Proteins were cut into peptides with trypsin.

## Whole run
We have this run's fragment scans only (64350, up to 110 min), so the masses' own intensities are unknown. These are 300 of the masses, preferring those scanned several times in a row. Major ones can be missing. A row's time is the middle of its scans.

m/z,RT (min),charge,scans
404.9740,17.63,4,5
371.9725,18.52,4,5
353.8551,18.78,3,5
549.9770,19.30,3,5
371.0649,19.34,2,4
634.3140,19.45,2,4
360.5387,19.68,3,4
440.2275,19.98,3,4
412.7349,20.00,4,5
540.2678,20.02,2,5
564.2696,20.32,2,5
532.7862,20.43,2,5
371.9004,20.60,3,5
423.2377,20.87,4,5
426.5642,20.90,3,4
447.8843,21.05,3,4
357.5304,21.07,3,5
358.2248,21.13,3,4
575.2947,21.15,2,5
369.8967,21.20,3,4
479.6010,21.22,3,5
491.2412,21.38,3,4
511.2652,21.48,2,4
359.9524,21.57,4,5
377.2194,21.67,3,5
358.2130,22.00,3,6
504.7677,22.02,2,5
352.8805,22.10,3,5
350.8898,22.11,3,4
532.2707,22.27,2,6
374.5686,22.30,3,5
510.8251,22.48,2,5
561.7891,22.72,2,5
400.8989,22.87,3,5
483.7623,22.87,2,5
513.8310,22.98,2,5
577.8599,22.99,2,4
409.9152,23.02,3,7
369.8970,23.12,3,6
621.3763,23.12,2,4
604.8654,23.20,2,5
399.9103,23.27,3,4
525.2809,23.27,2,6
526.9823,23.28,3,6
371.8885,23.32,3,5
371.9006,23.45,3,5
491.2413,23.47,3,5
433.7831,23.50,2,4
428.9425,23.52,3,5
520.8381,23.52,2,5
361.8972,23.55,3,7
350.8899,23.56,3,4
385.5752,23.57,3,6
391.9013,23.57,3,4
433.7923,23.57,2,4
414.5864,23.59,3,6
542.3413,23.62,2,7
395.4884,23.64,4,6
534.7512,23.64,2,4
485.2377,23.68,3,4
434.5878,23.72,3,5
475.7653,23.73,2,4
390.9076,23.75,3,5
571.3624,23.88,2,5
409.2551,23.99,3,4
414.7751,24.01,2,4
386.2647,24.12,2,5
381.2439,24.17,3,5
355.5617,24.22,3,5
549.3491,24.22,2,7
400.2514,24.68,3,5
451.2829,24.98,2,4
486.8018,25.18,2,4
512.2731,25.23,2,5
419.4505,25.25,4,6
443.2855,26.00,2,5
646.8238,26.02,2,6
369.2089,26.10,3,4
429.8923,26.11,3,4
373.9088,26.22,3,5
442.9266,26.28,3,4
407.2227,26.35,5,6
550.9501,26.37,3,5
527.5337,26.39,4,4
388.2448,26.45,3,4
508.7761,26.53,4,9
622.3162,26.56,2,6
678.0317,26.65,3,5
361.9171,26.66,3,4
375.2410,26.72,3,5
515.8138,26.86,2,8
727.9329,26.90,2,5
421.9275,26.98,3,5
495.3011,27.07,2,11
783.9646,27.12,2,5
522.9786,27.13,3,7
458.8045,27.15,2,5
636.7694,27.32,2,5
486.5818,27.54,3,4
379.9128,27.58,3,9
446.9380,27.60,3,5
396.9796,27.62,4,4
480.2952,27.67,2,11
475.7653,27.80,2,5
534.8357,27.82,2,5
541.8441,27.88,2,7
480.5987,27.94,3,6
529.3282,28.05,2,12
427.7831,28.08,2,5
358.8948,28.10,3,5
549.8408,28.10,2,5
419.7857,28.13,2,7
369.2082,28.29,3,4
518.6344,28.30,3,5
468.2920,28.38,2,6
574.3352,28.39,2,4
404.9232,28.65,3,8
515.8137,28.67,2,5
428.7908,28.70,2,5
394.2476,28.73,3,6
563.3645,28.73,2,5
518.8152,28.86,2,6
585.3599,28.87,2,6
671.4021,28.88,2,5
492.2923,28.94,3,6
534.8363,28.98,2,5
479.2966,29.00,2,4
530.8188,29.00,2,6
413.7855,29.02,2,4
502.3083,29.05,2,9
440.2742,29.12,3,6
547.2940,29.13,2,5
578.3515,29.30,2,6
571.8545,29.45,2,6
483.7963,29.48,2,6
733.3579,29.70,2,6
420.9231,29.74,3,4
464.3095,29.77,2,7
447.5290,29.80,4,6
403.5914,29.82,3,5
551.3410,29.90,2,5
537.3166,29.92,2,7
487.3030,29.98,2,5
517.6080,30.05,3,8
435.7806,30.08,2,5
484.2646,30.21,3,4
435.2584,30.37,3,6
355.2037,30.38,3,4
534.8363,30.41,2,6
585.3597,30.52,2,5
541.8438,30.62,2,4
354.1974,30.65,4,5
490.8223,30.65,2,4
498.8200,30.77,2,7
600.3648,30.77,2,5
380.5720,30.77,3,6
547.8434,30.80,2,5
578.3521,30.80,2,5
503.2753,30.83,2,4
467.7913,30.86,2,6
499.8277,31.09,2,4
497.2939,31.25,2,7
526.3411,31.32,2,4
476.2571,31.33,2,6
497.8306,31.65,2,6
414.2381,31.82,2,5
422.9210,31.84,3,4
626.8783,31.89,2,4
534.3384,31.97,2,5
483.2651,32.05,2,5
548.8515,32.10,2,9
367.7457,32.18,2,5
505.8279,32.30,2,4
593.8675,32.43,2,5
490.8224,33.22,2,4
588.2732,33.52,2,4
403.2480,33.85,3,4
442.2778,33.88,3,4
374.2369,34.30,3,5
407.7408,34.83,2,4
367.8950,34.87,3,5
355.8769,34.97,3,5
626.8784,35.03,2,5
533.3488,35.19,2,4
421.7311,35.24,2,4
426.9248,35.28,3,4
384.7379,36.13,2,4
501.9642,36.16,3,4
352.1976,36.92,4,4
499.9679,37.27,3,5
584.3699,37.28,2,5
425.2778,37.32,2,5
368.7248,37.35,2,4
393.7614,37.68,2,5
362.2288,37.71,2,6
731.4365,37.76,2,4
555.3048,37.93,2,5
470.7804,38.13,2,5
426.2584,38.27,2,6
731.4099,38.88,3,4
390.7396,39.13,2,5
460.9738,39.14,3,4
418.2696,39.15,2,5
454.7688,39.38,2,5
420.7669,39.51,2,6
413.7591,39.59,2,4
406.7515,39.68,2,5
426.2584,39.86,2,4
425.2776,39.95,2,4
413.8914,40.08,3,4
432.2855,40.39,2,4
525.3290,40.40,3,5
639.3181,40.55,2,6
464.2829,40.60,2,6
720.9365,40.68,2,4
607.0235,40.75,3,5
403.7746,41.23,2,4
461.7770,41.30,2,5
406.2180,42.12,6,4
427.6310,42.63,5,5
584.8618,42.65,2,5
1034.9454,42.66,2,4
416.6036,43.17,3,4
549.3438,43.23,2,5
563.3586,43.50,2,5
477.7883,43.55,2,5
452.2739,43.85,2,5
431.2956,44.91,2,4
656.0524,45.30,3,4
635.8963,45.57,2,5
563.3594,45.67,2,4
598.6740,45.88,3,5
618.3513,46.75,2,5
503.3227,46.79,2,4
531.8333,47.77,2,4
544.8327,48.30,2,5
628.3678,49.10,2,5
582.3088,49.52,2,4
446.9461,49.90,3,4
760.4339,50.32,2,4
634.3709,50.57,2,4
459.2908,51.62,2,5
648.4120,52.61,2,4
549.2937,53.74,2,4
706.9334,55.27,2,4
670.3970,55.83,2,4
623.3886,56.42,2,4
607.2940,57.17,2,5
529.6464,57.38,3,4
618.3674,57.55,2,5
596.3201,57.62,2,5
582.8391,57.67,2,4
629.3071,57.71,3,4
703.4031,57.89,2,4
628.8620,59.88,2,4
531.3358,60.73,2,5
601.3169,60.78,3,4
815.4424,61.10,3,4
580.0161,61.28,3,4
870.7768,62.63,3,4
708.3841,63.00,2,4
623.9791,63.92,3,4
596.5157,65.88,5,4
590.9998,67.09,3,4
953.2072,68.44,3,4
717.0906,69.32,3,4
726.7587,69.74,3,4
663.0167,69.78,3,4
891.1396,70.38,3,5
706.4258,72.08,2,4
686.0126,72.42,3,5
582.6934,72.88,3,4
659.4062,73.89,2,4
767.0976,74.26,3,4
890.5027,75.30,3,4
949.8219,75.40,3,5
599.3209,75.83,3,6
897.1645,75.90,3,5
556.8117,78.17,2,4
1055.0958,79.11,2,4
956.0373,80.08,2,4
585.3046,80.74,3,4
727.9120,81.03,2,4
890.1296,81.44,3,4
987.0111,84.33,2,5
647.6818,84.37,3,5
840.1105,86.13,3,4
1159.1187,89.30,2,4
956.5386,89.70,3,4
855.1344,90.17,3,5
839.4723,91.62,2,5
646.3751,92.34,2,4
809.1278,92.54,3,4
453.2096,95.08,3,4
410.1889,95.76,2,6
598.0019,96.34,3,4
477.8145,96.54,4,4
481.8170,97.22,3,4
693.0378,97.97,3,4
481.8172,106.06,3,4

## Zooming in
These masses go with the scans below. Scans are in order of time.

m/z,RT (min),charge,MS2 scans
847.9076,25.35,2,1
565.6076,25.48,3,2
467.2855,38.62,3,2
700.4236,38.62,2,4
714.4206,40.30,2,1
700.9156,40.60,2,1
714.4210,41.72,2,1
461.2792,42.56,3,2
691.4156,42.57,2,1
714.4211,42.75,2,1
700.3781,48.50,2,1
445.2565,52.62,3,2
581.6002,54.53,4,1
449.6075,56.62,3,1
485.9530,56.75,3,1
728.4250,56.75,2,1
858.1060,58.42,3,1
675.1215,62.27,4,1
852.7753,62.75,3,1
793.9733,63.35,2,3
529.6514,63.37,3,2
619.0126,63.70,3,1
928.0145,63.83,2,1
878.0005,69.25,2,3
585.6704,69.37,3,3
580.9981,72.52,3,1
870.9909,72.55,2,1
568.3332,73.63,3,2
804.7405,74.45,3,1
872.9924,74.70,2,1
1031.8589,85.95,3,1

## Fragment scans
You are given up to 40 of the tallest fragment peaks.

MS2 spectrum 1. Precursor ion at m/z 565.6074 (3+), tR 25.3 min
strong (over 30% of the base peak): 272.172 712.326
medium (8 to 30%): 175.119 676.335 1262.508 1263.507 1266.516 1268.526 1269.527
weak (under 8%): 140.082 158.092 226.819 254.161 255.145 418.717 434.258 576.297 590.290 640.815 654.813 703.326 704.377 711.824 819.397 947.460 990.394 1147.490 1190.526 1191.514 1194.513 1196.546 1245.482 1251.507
Ion assignments: 175.119 (y1) | 272.172 (y2) | 434.258 (b1) | 418.717 (b4++) | 590.290 (b7++) | 654.813 (b8++) | 712.326 (b9++) | 158.092 (y1-NH3) | 254.161 (y2-H2O) | 255.145 (y2-NH3) | 704.377 (b3-NH3) | 819.397 (b4-NH3) | 947.460 (b5-NH3) | 703.326 (b9-H2O++)
Sequence: (+304.21)-EMRDQSQEDPR
ID confidence: 99%
Alternatives: none close

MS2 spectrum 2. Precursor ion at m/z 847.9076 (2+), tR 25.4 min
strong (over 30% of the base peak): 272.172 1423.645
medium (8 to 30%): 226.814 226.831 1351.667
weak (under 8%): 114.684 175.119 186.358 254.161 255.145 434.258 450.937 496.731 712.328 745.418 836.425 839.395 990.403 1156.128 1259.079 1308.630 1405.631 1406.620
The same neutral mass as scan 1, at another charge and at about the same time. Shared peaks include scan 1's b1, b9++, y1 and y2.
Ion assignments: 175.119 (y1) | 272.172 (y2) | 434.258 (b1) | 836.425 (b4) | 1308.630 (b8) | 1423.645 (b9) | 712.328 (b9++) | 254.161 (y2-H2O) | 255.145 (y2-NH3) | 1405.631 (b9-H2O) | 1406.620 (b9-NH3) | 839.395 (prec-NH3++)
Sequence: (+304.21)-EMRDQSQEDPR
ID confidence: 99%
Alternatives: none close

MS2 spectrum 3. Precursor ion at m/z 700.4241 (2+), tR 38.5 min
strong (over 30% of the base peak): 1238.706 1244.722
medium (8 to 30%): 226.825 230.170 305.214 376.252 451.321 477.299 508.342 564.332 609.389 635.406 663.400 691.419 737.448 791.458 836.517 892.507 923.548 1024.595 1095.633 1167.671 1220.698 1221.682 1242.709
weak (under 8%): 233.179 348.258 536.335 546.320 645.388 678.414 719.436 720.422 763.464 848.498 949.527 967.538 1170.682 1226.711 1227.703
Ion assignments: 451.321 (y1) | 508.342 (y2) | 609.389 (y3) | 737.448 (y4) | 836.517 (y5) | 923.548 (y6) | 1024.595 (y7) | 376.252 (b1) | 477.299 (b2) | 564.332 (b3) | 663.400 (b4) | 791.458 (b5) | 892.507 (b6) | 949.527 (b7) | 719.436 (y4-H2O) | 720.422 (y4-NH3) | 546.320 (b3-H2O) | 645.388 (b4-H2O) | 348.258 (a1) | 536.335 (a3) | 635.406 (a4) | 763.464 (a5) | 691.419 (prec-H2O++) | 305.214 (intact tag)
Sequence: (+304.21)-ATSVQTGK(+304.21)
ID confidence: 99%
Alternatives: none close

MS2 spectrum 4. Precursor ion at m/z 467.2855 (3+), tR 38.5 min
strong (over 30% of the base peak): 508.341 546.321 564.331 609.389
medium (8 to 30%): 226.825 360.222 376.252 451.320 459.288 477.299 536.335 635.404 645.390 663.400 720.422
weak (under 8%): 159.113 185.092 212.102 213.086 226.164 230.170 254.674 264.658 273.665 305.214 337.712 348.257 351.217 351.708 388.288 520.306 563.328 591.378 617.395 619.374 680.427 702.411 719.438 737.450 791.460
The same neutral mass as scan 3, at another charge and at about the same time. The peaks in common include scan 3's b2, b3, b4, b5, y1, y2, y3 and y4.
Ion assignments: 451.320 (y1) | 226.164 (y1++) | 508.341 (y2) | 254.674 (y2++) | 609.389 (y3) | 737.450 (y4) | 376.252 (b1) | 477.299 (b2) | 564.331 (b3) | 663.400 (b4) | 791.460 (b5) | 591.378 (y3-H2O) | 719.438 (y4-H2O) | 720.422 (y4-NH3) | 360.222 (y4-H2O++) | 459.288 (b2-H2O) | 546.321 (b3-H2O) | 645.390 (b4-H2O) | 348.257 (a1) | 536.335 (a3) | 635.404 (a4) | 305.214 (intact tag)
Sequence: (+304.21)-ATSVQTGK(+304.21)
ID confidence: 99%
Alternatives: none close

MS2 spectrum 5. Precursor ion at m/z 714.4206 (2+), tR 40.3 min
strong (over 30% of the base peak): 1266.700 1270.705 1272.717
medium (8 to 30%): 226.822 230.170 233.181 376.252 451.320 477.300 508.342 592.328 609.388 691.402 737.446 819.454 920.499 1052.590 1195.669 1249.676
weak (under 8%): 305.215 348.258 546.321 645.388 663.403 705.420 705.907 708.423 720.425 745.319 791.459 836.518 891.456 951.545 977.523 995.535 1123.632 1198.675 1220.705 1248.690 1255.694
Relative to scan 4, this peptide measures about 27.99 Da heavier. Recurring here: that scan's b1, b2, y1, y2, y3 and y4. Moved by the same mass: that scan's b3 to 592.328, b4 to 691.402, b5 to 819.454.
Ion assignments: 451.320 (y1) | 508.342 (y2) | 609.388 (y3) | 737.446 (y4) | 836.518 (y5) | 951.545 (y6) | 1052.590 (y7) | 376.252 (b1) | 477.300 (b2) | 592.328 (b3) | 691.402 (b4) | 819.454 (b5) | 920.499 (b6) | 977.523 (b7) | 720.425 (y4-NH3) | 348.258 (a1) | 663.403 (a4) | 791.459 (a5) | 705.420 (prec-H2O++) | 705.907 (prec-NH3++) | 305.215 (intact tag)
Sequence: (+304.21)-ATS(+27.99)VQTGK(+304.21)
ID confidence: 90%
Alternatives: none close

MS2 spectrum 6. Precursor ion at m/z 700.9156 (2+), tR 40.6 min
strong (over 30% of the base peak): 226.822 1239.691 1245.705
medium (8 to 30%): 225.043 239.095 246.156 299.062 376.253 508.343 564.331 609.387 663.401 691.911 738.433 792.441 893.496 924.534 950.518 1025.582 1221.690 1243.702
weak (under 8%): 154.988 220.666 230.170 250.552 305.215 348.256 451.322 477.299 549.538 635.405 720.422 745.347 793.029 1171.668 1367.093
Relative to scan 4, this peptide measures about 0.98 Da heavier. Recurring here: scan 4's b1, b2, b3, b4, y1, y2 and y3. Moved by the same mass: that scan's b5 to 792.441, y4 to 738.433.
Ion assignments: 451.322 (y1) | 508.343 (y2) | 609.387 (y3) | 738.433 (y4) | 924.534 (y6) | 1025.582 (y7) | 376.253 (b1) | 477.299 (b2) | 564.331 (b3) | 663.401 (b4) | 792.441 (b5) | 893.496 (b6) | 950.518 (b7) | 720.422 (y4-H2O) | 348.256 (a1) | 635.405 (a4) | 691.911 (prec-H2O++) | 305.215 (intact tag)
Sequence: (+304.21)-ATSVQ(+0.98)TGK(+304.21)
ID confidence: 99%
Alternatives: none close

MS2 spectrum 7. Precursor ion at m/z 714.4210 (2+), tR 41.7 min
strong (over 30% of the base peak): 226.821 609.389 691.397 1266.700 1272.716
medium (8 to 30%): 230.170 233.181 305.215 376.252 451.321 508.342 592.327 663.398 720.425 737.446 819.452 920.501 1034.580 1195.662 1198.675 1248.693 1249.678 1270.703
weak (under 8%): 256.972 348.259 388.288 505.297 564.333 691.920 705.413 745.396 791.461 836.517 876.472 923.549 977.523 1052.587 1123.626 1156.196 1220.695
Same precursor as scan 5. A modification may sit on another residue here, which would move the fragments between the two sites. Shared peaks include that scan's b6, b7, y1, y2, y3, y4, y5 and y7.
Ion assignments: 451.321 (y1) | 508.342 (y2) | 609.389 (y3) | 737.446 (y4) | 836.517 (y5) | 923.549 (y6) | 1052.587 (y7) | 376.252 (b1) | 505.297 (b2) | 592.327 (b3) | 691.397 (b4) | 819.452 (b5) | 920.501 (b6) | 977.523 (b7) | 720.425 (y4-NH3) | 1034.580 (y7-H2O) | 348.259 (a1) | 564.333 (a3) | 663.398 (a4) | 791.461 (a5) | 705.413 (prec-H2O++) | 305.215 (intact tag)
Sequence: (+304.21)-AT(+27.99)SVQTGK(+304.21)
ID confidence: 90%
Alternatives: none close

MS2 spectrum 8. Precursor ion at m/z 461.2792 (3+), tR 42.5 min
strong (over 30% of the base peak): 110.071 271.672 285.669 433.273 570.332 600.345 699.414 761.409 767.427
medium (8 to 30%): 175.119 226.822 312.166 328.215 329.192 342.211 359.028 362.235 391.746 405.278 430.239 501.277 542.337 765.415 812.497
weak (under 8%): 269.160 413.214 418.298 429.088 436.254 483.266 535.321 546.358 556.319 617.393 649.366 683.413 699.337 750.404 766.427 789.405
Ion assignments: 175.119 (y1) | 329.192 (y3) | 430.239 (y4) | 501.277 (y5) | 600.345 (y6) | 699.414 (y7) | 812.497 (y8) | 362.235 (b1) | 433.273 (b2) | 570.332 (b3) | 285.669 (b3++) | 683.413 (b4) | 342.211 (b4++) | 391.746 (b5++) | 312.166 (y3-NH3) | 413.214 (y4-NH3) | 483.266 (y5-H2O) | 405.278 (a2) | 542.337 (a3) | 110.071 (H immonium)
Sequence: (+304.21)-GAHIVVATPGR
ID confidence: 99%
Alternatives: none close

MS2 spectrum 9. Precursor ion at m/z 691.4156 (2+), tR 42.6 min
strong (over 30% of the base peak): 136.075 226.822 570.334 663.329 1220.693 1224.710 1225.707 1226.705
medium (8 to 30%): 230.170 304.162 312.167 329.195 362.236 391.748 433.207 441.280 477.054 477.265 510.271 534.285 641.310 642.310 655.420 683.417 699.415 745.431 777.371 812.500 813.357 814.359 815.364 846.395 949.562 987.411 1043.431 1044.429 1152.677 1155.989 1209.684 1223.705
Same neutral mass as scan 8, in a different charge state and at about the same time. The peaks in common include that scan's b1, b3, b4, b5++, y3, y7 and y8.
Ion assignments: 329.195 (y3) | 699.415 (y7) | 812.500 (y8) | 949.562 (y9) | 362.236 (b1) | 570.334 (b3) | 683.417 (b4) | 391.748 (b5++) | 441.280 (b6++) | 312.167 (y3-NH3) | 655.420 (a4)
Sequence: (+304.21)-GAHIVVATPGR
ID confidence: 99%
Alternatives: none close

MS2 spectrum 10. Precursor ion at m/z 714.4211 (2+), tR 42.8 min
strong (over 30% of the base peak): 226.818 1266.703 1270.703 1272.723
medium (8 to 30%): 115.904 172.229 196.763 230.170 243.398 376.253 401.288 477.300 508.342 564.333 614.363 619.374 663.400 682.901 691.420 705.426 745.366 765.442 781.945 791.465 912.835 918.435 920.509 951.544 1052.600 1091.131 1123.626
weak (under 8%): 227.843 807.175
The same precursor as scan 7. A modification may sit on another residue here, which would move the fragments between the two sites. The peaks in common include scan 7's b1, b6, y2 and y7.
Ion assignments: 508.342 (y2) | 765.442 (y4) | 951.544 (y6) | 1052.600 (y7) | 376.253 (b1) | 477.300 (b2) | 564.333 (b3) | 663.400 (b4) | 791.465 (b5) | 920.509 (b6) | 619.374 (y3-H2O)
Sequence: (+304.21)-ATSVQT(+27.99)GK(+304.21)
ID confidence: 90%
Alternatives: none close

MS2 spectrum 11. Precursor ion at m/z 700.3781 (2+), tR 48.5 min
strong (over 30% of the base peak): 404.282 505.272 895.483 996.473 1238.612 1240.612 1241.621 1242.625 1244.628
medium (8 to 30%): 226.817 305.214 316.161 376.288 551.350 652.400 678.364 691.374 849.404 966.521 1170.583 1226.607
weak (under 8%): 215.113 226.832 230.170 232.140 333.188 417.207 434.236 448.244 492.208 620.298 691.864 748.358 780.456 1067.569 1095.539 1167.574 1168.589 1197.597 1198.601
Ion assignments: 232.140 (y2) | 333.188 (y3) | 434.236 (y4) | 505.272 (y5) | 620.298 (y6) | 748.358 (y7) | 849.404 (y8) | 996.473 (y9) | 404.282 (b1) | 551.350 (b2) | 652.400 (b3) | 780.456 (b4) | 895.483 (b5) | 966.521 (b6) | 1067.569 (b7) | 215.113 (y2-NH3) | 316.161 (y3-NH3) | 417.207 (y4-NH3) | 376.288 (a1) | 691.374 (prec-H2O++) | 691.864 (prec-NH3++) | 492.208 (int. FTQD) | 305.214 (intact tag)
Sequence: (+304.21)-VFTQDATTGR
ID confidence: 99%
Alternatives: none close

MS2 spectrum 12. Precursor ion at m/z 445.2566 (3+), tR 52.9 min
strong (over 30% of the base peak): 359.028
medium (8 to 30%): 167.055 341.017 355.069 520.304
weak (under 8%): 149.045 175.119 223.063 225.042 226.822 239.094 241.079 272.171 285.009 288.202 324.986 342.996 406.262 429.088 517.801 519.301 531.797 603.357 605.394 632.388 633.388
Ion assignments: 175.119 (y1) | 272.171 (y2) | 531.797 (b6++)
Sequence: (+304.21)-FDRLPEPR
ID confidence: 90%
Alternatives: none close

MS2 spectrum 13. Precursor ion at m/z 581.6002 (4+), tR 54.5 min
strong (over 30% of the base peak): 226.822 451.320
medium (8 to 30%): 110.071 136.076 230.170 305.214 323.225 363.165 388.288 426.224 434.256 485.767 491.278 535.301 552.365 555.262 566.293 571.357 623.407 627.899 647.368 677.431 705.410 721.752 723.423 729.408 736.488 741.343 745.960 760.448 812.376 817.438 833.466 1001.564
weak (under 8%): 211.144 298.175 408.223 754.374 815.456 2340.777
Ion assignments: 451.320 (y1) | 571.357 (y4++) | 627.899 (y5++) | 677.431 (y6++) | 745.960 (y7++) | 491.278 (b2) | 705.410 (b4) | 833.466 (b5) | 485.767 (b6++) | 535.301 (b7++) | 815.456 (b5-H2O) | 110.071 (H immonium) | 305.214 (intact tag)
Sequence: (+304.21)-ADLTQHVIK(+304.21)EEK(+304.21)
ID confidence: 99%
Alternatives: none close

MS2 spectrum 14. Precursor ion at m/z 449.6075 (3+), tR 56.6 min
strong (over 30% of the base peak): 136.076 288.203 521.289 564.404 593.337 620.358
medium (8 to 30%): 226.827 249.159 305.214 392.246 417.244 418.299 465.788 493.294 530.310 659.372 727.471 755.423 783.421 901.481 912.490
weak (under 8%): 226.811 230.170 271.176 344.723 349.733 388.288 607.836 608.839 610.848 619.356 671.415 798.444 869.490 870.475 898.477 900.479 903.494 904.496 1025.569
Ion assignments: 288.203 (y2) | 417.244 (y3) | 659.372 (y5) | 418.299 (b1) | 344.723 (b3++) | 465.788 (b5++) | 530.310 (b6++) | 271.176 (y2-NH3) | 798.444 (y6-NH3) | 912.490 (y7-NH3) | 671.415 (b3-NH3) | 305.214 (intact tag)
Sequence: (+304.21)-LNRLEELR
ID confidence: 70%
Alternatives: none close

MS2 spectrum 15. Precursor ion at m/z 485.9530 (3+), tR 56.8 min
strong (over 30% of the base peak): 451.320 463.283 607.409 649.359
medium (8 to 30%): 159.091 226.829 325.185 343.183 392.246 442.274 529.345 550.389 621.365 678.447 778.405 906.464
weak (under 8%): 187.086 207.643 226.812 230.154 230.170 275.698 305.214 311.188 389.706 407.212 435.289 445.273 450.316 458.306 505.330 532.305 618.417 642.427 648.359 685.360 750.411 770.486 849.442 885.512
Ion assignments: 451.320 (y1) | 550.389 (y2) | 275.698 (y2++) | 607.409 (y3) | 678.447 (y4) | 392.246 (b1) | 463.283 (b2) | 649.359 (b3) | 778.405 (b4) | 849.442 (b5) | 906.464 (b6) | 445.273 (b2-H2O) | 435.289 (a2) | 621.365 (a3) | 750.411 (a4) | 159.091 (W immonium) | 305.214 (intact tag)
Sequence: (+304.21)-SAWEAGVK(+304.21)
ID confidence: 99%
Alternatives: none close

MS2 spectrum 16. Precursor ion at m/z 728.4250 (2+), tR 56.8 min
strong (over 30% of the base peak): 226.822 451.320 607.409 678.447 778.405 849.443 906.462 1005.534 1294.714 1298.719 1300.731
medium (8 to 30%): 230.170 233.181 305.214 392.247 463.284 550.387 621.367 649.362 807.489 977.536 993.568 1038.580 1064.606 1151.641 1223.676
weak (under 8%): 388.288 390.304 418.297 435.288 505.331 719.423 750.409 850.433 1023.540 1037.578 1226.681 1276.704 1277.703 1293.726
The same neutral mass as scan 15, in a different charge state and at about the same time. The peaks in common include that scan's b3, b4, b5, b6, y1, y2, y3 and y4.
Ion assignments: 451.320 (y1) | 550.387 (y2) | 607.409 (y3) | 678.447 (y4) | 807.489 (y5) | 993.568 (y6) | 1064.606 (y7) | 392.247 (b1) | 463.284 (b2) | 649.362 (b3) | 778.405 (b4) | 849.443 (b5) | 906.462 (b6) | 1005.534 (b7) | 435.288 (a2) | 621.367 (a3) | 750.409 (a4) | 977.536 (a7) | 719.423 (prec-H2O++) | 305.214 (intact tag)
Sequence: (+304.21)-SAWEAGVK(+304.21)
ID confidence: 99%
Alternatives: none close

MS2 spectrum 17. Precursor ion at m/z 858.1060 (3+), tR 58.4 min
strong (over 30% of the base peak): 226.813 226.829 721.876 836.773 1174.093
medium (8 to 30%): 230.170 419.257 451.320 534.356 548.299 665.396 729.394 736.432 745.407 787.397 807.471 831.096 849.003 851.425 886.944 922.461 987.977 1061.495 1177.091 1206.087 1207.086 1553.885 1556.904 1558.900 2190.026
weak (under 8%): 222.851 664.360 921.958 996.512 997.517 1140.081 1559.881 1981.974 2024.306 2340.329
Ion assignments: 451.320 (y1) | 729.394 (y3) | 419.257 (b1) | 548.299 (b2) | 664.360 (b6++) | 721.876 (b7++) | 787.397 (b8++) | 851.425 (b9++) | 886.944 (b10++) | 922.461 (b11++) | 987.977 (b12++) | 1061.495 (b13++) | 534.356 (y2-CH4SO) | 665.396 (y3-CH4SO) | 736.432 (y4-CH4SO) | 807.471 (y5-CH4SO) | 836.773 (prec-CH4SO+++)
Sequence: (+304.21)-NEMSK(+304.21)EDMQAAMM(+15.99)K(+304.21)
ID confidence: 75%
Alternatives: (+304.21)-NEMSK(+304.21)EDMQAAM(+15.99)MK(+304.21), probability 20%

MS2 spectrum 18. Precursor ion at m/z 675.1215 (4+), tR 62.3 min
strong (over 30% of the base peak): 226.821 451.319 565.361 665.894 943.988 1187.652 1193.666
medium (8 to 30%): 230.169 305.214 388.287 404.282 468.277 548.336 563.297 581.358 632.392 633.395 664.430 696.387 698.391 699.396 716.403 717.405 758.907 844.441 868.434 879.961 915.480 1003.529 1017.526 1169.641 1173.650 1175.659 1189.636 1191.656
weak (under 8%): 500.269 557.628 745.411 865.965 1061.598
Ion assignments: 451.319 (y1) | 565.361 (y2) | 664.430 (y3) | 468.277 (b1) | 581.358 (b2) | 696.387 (b3) | 868.434 (b5) | 758.907 (b8++) | 844.441 (b11++) | 879.961 (b12++) | 915.480 (b13++) | 943.988 (b14++) | 1017.526 (b15++) | 548.336 (y2-NH3) | 305.214 (intact tag)
Sequence: (+304.21)-YIN(+0.98)GDTDK(+304.21)GGGAAGFVNK(+304.21)
ID confidence: 99%
Alternatives: none close

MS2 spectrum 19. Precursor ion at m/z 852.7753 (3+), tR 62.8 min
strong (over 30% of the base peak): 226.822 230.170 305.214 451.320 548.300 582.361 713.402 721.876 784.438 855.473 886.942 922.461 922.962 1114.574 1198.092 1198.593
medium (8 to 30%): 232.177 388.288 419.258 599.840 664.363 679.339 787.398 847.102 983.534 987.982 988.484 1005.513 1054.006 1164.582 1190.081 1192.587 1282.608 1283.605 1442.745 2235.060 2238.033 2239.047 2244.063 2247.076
Ion assignments: 451.320 (y1) | 582.361 (y2) | 713.402 (y3) | 784.438 (y4) | 855.473 (y5) | 983.534 (y6) | 1114.574 (y7) | 419.258 (b1) | 548.300 (b2) | 679.339 (b3) | 599.840 (b5++) | 664.363 (b6++) | 1442.745 (b7) | 721.876 (b7++) | 787.398 (b8++) | 886.942 (b10++) | 922.461 (b11++) | 987.982 (b12++) | 847.102 (prec-NH3+++) | 305.214 (intact tag) | 922.962 (b11++ iso1) | 988.484 (b12++ iso1)
Sequence: (+304.21)-NEMSK(+304.21)EDMQAAMMK(+304.21)
ID confidence: 99%
Alternatives: none close

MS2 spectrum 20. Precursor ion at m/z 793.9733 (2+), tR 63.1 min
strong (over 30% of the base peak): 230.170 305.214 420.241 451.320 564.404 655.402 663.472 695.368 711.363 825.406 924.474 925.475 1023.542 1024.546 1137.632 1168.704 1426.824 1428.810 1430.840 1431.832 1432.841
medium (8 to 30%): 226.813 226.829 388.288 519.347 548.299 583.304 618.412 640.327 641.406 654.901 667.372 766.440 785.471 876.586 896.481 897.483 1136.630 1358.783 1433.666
Ion assignments: 451.320 (y1) | 564.404 (y2) | 663.472 (y3) | 876.586 (y5) | 420.241 (b1) | 583.304 (b2) | 640.327 (b3) | 711.363 (b4) | 825.406 (b5) | 924.474 (b6) | 1023.542 (b7) | 1136.630 (b8) | 896.481 (a6) | 305.214 (intact tag) | 897.483 (a6 iso1)
Sequence: (+304.21)-DYGANVVLK(+304.21)
ID confidence: 99%
Alternatives: none close

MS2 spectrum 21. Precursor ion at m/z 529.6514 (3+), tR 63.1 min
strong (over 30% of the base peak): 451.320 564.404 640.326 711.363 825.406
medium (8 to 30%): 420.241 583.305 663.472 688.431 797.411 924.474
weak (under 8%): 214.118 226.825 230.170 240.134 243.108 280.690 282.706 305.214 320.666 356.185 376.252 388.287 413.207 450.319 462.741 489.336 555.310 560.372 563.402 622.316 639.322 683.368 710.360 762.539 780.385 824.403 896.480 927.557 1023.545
Same neutral mass as scan 20, at another charge and at about the same time. The peaks in common include scan 20's b3, b4, b5, b6, b7, y1, y2 and y3.
Ion assignments: 451.320 (y1) | 564.404 (y2) | 282.706 (y2++) | 663.472 (y3) | 762.539 (y4) | 420.241 (b1) | 583.305 (b2) | 640.326 (b3) | 711.363 (b4) | 825.406 (b5) | 924.474 (b6) | 1023.545 (b7) | 622.316 (b3-H2O) | 555.310 (a2) | 683.368 (a4) | 797.411 (a5) | 896.480 (a6) | 214.118 (int. NV) | 243.108 (int. GAN) | 305.214 (intact tag)
Sequence: (+304.21)-DYGANVVLK(+304.21)
ID confidence: 99%
Alternatives: none close

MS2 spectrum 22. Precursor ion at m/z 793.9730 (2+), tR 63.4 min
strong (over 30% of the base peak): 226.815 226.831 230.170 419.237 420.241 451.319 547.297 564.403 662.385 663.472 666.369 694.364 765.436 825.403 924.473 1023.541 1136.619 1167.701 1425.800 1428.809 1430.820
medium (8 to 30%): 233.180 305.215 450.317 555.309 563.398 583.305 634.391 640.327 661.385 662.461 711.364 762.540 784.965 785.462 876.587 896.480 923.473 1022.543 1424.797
Same precursor as scan 20 and at about the same time. Recurring here: that scan's b5, b6, b7, b8, y1, y2, y3 and y5.
Ion assignments: 451.319 (y1) | 564.403 (y2) | 663.472 (y3) | 762.540 (y4) | 876.587 (y5) | 1167.701 (y8) | 420.241 (b1) | 583.305 (b2) | 640.327 (b3) | 711.364 (b4) | 825.403 (b5) | 924.473 (b6) | 1023.541 (b7) | 1136.619 (b8) | 555.309 (a2) | 896.480 (a6) | 784.965 (prec-H2O++) | 785.462 (prec-NH3++) | 305.215 (intact tag)
Sequence: (+304.21)-DYGANVVLK(+304.21)
ID confidence: 99%
Alternatives: none close

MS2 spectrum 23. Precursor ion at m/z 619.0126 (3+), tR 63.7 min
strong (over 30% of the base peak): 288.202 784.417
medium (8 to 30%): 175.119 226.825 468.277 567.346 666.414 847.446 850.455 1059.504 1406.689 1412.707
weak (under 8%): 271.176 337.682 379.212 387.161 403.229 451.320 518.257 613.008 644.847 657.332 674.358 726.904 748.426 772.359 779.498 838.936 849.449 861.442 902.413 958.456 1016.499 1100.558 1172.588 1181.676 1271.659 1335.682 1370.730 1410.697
Ion assignments: 175.119 (y1) | 288.202 (y2) | 403.229 (y3) | 518.257 (y4) | 674.358 (y5) | 337.682 (y5++) | 644.847 (y11++) | 468.277 (b1) | 567.346 (b2) | 666.414 (b3) | 779.498 (b4) | 1181.676 (b8) | 726.904 (b10++) | 784.417 (b11++) | 271.176 (y2-NH3) | 657.332 (y5-NH3) | 772.359 (y6-NH3) | 958.456 (y8-NH3) | 1059.504 (y9-NH3) | 1172.588 (y10-NH3) | 1271.659 (y11-NH3) | 1370.730 (y12-NH3) | 613.008 (prec-H2O+++) | 387.161 (int. DRD)
Sequence: (+304.21)-YVVITSVDRDDLR
ID confidence: 99%
Alternatives: none close

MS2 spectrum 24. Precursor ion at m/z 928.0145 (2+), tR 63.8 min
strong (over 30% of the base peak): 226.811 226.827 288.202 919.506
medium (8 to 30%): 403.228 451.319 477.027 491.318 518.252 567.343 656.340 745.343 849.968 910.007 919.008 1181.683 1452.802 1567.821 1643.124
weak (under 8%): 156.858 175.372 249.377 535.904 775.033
The same neutral mass as scan 23, in a different charge state and at about the same time. The peaks in common include scan 23's b2, y2, y3 and y4.
Ion assignments: 288.202 (y2) | 403.228 (y3) | 518.252 (y4) | 567.343 (b2) | 1452.802 (b10) | 1567.821 (b11) | 656.340 (y5-H2O) | 919.008 (prec-H2O++) | 919.506 (prec-NH3++)
Sequence: (+304.21)-YVVITSVDRDDLR
ID confidence: 90%
Alternatives: none close

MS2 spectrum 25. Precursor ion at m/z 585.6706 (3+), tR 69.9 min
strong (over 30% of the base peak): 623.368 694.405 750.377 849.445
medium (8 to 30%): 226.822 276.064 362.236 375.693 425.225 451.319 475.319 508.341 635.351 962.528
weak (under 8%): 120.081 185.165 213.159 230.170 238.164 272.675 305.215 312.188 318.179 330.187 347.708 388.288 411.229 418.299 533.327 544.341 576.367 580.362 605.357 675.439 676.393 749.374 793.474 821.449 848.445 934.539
Ion assignments: 451.319 (y1) | 508.341 (y2) | 623.368 (y3) | 312.188 (y3++) | 694.405 (y4) | 347.708 (y4++) | 793.474 (y5) | 362.236 (b1) | 475.319 (b2) | 635.351 (b3) | 750.377 (b4) | 849.445 (b5) | 962.528 (b6) | 605.357 (y3-H2O) | 676.393 (y4-H2O) | 821.449 (a5) | 934.539 (a6) | 185.165 (int. VL-CO) | 213.159 (int. VL) | 276.064 (int. C(+57.02)D) | 305.215 (intact tag)
Sequence: (+304.21)-GIC(+57.02)DVLVAN(+0.98)GK(+304.21)
ID confidence: 99%
Alternatives: none close

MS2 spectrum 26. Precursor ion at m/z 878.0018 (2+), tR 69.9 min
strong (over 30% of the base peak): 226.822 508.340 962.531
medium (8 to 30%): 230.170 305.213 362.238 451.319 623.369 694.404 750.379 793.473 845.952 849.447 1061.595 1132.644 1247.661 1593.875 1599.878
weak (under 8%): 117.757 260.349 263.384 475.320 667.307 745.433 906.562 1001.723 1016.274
The same neutral mass as scan 25, in a different charge state and at about the same time. Recurring here: scan 25's b4, b5, b6, y1, y2, y3, y4 and y5.
Ion assignments: 451.319 (y1) | 508.340 (y2) | 623.369 (y3) | 694.404 (y4) | 793.473 (y5) | 906.562 (y6) | 362.238 (b1) | 475.320 (b2) | 750.379 (b4) | 849.447 (b5) | 962.531 (b6) | 1061.595 (b7) | 1132.644 (b8) | 1247.661 (b9) | 305.213 (intact tag)
Sequence: (+304.21)-GIC(+57.02)DVLVAN(+0.98)GK(+304.21)
ID confidence: 99%
Alternatives: none close

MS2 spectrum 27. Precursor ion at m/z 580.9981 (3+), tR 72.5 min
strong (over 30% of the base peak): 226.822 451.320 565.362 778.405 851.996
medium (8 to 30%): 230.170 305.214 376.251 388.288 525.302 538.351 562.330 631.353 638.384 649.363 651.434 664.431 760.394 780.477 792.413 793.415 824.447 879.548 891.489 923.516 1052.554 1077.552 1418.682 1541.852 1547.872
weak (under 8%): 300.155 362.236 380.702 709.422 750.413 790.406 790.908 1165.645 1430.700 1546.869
Ion assignments: 451.320 (y1) | 565.362 (y2) | 664.431 (y3) | 376.251 (b1) | 562.330 (b2) | 649.363 (b3) | 778.405 (b4) | 891.489 (b5) | 1077.552 (b7) | 631.353 (b3-H2O) | 760.394 (b4-H2O) | 750.413 (a4) | 300.155 (int. LAD) | 305.214 (intact tag)
Sequence: (+304.21)-AWSELADVNK(+304.21)
ID confidence: 99%
Alternatives: none close

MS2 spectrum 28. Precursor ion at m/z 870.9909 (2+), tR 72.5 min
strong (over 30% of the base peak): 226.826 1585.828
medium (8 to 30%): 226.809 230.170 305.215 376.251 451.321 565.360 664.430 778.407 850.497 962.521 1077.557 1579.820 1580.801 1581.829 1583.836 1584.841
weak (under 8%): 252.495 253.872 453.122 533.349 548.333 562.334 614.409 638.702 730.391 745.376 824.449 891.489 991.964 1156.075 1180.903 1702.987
Same neutral mass as scan 27, at another charge and at about the same time. The peaks in common include scan 27's b1, b2, b4, b5, b7, y1, y2 and y3.
Ion assignments: 451.321 (y1) | 565.360 (y2) | 664.430 (y3) | 850.497 (y5) | 376.251 (b1) | 562.334 (b2) | 778.407 (b4) | 891.489 (b5) | 962.521 (b6) | 1077.557 (b7) | 548.333 (y2-NH3) | 305.215 (intact tag)
Sequence: (+304.21)-AWSELADVNK(+304.21)
ID confidence: 99%
Alternatives: none close

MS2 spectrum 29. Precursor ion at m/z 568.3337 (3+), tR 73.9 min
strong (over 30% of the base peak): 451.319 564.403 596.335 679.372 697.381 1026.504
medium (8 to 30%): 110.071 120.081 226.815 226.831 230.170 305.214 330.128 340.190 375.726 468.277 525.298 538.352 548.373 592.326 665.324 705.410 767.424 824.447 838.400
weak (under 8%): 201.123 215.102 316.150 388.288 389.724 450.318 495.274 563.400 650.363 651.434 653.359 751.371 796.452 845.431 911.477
Ion assignments: 451.319 (y1) | 564.403 (y2) | 468.277 (b1) | 525.298 (b2) | 596.335 (b3) | 697.381 (b4) | 796.452 (b5) | 911.477 (b6) | 1026.504 (b7) | 679.372 (b4-H2O) | 201.123 (int. TV) | 215.102 (int. VD) | 316.150 (int. TVD) | 330.128 (int. VDD) | 305.214 (intact tag)
Sequence: (+304.21)-YGATVDDILK(+304.21)
ID confidence: 99%
Alternatives: none close

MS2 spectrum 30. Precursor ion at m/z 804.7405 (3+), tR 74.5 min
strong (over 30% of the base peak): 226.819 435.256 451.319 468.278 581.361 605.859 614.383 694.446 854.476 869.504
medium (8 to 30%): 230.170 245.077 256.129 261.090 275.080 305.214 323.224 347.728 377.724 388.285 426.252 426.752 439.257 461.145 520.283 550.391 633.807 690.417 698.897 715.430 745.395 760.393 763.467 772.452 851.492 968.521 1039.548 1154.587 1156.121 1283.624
Ion assignments: 451.319 (y1) | 614.383 (y2) | 715.430 (y3) | 772.452 (y4) | 869.504 (y5) | 435.256 (y5++) | 468.278 (b1) | 581.361 (b2) | 694.446 (b3) | 854.476 (b4) | 968.521 (b5) | 1039.548 (b6) | 1154.587 (b7) | 1283.624 (b8) | 377.724 (y4-H2O++) | 851.492 (y5-H2O) | 426.252 (y5-H2O++) | 245.077 (int. DE) | 256.129 (int. PGT) | 261.090 (int. EM) | 275.080 (int. C(+57.02)N) | 461.145 (int. C(+57.02)NAD) | 305.214 (intact tag) | 426.752 (y5-H2O++ iso1)
Sequence: (+304.21)-YLLC(+57.02)NADEMEPGTYK(+304.21)
ID confidence: 99%
Alternatives: none close

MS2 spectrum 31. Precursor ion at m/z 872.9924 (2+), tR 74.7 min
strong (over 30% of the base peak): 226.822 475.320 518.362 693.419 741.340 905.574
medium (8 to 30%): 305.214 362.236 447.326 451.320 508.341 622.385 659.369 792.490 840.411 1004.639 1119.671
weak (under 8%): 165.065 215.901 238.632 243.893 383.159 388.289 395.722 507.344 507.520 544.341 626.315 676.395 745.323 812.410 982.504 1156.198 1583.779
Compared with scan 26, this peptide measures about 10.02 Da lighter. The peaks in common include that scan's b1, b2, y1 and y2.
Ion assignments: 451.320 (y1) | 508.341 (y2) | 622.385 (y3) | 693.419 (y4) | 792.490 (y5) | 905.574 (y6) | 1004.639 (y7) | 1119.671 (y8) | 362.236 (b1) | 475.320 (b2) | 626.315 (b3) | 741.340 (b4) | 840.411 (b5) | 676.395 (y4-NH3) | 447.326 (a2) | 812.410 (a5) | 305.214 (intact tag)
Sequence: (+304.21)-GIC(+47.98)DVLVANGK(+304.21)
ID confidence: 90%
Alternatives: none close

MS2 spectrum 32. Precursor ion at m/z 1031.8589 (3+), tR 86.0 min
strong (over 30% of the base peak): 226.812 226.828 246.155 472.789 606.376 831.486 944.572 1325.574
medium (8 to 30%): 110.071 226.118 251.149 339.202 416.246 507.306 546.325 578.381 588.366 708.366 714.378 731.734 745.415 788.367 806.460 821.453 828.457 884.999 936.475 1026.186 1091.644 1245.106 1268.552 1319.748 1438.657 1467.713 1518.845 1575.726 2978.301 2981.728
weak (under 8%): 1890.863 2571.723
Ion assignments: 246.155 (y2) | 708.366 (y6) | 821.453 (y7) | 936.475 (y8) | 1268.552 (y11) | 1325.574 (y12) | 1438.657 (y13) | 1575.726 (y14) | 788.367 (y14++) | 507.306 (b2) | 606.376 (b3) | 831.486 (b5) | 944.572 (b6) | 1091.644 (b7) | 1319.748 (b9) | 1518.845 (b11) | 828.457 (b12++) | 884.999 (b13++) | 588.366 (b3-H2O) | 578.381 (a3) | 1026.186 (prec-NH3+++) | 226.118 (int. PQ) | 251.149 (int. HI) | 339.202 (int. PQI) | 714.378 (int. PQIFID) | 110.071 (H immonium)
Sequence: (+304.21)-TTVPQIFIDAQHIGGC(+57.02)DDLYALDAR
ID confidence: 99%
Alternatives: none close

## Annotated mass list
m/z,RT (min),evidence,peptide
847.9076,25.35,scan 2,(+304.21)-EMRDQSQEDPR
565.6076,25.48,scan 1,(+304.21)-EMRDQSQEDPR
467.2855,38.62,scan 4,(+304.21)-ATSVQTGK(+304.21)
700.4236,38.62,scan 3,(+304.21)-ATSVQTGK(+304.21)
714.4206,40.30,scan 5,(+304.21)-ATS(+27.99)VQTGK(+304.21)
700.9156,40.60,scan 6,(+304.21)-ATSVQ(+0.98)TGK(+304.21)
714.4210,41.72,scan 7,(+304.21)-AT(+27.99)SVQTGK(+304.21)
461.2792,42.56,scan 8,(+304.21)-GAHIVVATPGR
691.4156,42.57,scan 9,(+304.21)-GAHIVVATPGR
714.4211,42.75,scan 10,(+304.21)-ATSVQT(+27.99)GK(+304.21)
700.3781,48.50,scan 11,(+304.21)-VFTQDATTGR
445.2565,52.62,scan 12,(+304.21)-FDRLPEPR
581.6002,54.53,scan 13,(+304.21)-ADLTQHVIK(+304.21)EEK(+304.21)
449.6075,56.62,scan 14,(+304.21)-LNRLEELR (uncertain)
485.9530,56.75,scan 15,(+304.21)-SAWEAGVK(+304.21)
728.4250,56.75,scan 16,(+304.21)-SAWEAGVK(+304.21)
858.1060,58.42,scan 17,(+304.21)-NEMSK(+304.21)EDMQAAMM(+15.99)K(+304.21) (site uncertain)
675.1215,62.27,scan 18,(+304.21)-YIN(+0.98)GDTDK(+304.21)GGGAAGFVNK(+304.21)
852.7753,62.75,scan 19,(+304.21)-NEMSK(+304.21)EDMQAAMMK(+304.21)
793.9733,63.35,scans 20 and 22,(+304.21)-DYGANVVLK(+304.21)
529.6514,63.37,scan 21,(+304.21)-DYGANVVLK(+304.21)
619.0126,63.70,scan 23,(+304.21)-YVVITSVDRDDLR
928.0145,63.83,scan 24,(+304.21)-YVVITSVDRDDLR
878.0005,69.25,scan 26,(+304.21)-GIC(+57.02)DVLVAN(+0.98)GK(+304.21)
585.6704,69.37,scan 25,(+304.21)-GIC(+57.02)DVLVAN(+0.98)GK(+304.21)
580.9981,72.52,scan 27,(+304.21)-AWSELADVNK(+304.21)
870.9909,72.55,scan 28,(+304.21)-AWSELADVNK(+304.21)
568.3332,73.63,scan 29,(+304.21)-YGATVDDILK(+304.21)
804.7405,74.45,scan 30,(+304.21)-YLLC(+57.02)NADEMEPGTYK(+304.21)
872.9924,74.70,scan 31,(+304.21)-GIC(+47.98)DVLVANGK(+304.21)
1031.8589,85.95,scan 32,(+304.21)-TTVPQIFIDAQHIGGC(+57.02)DDLYALDAR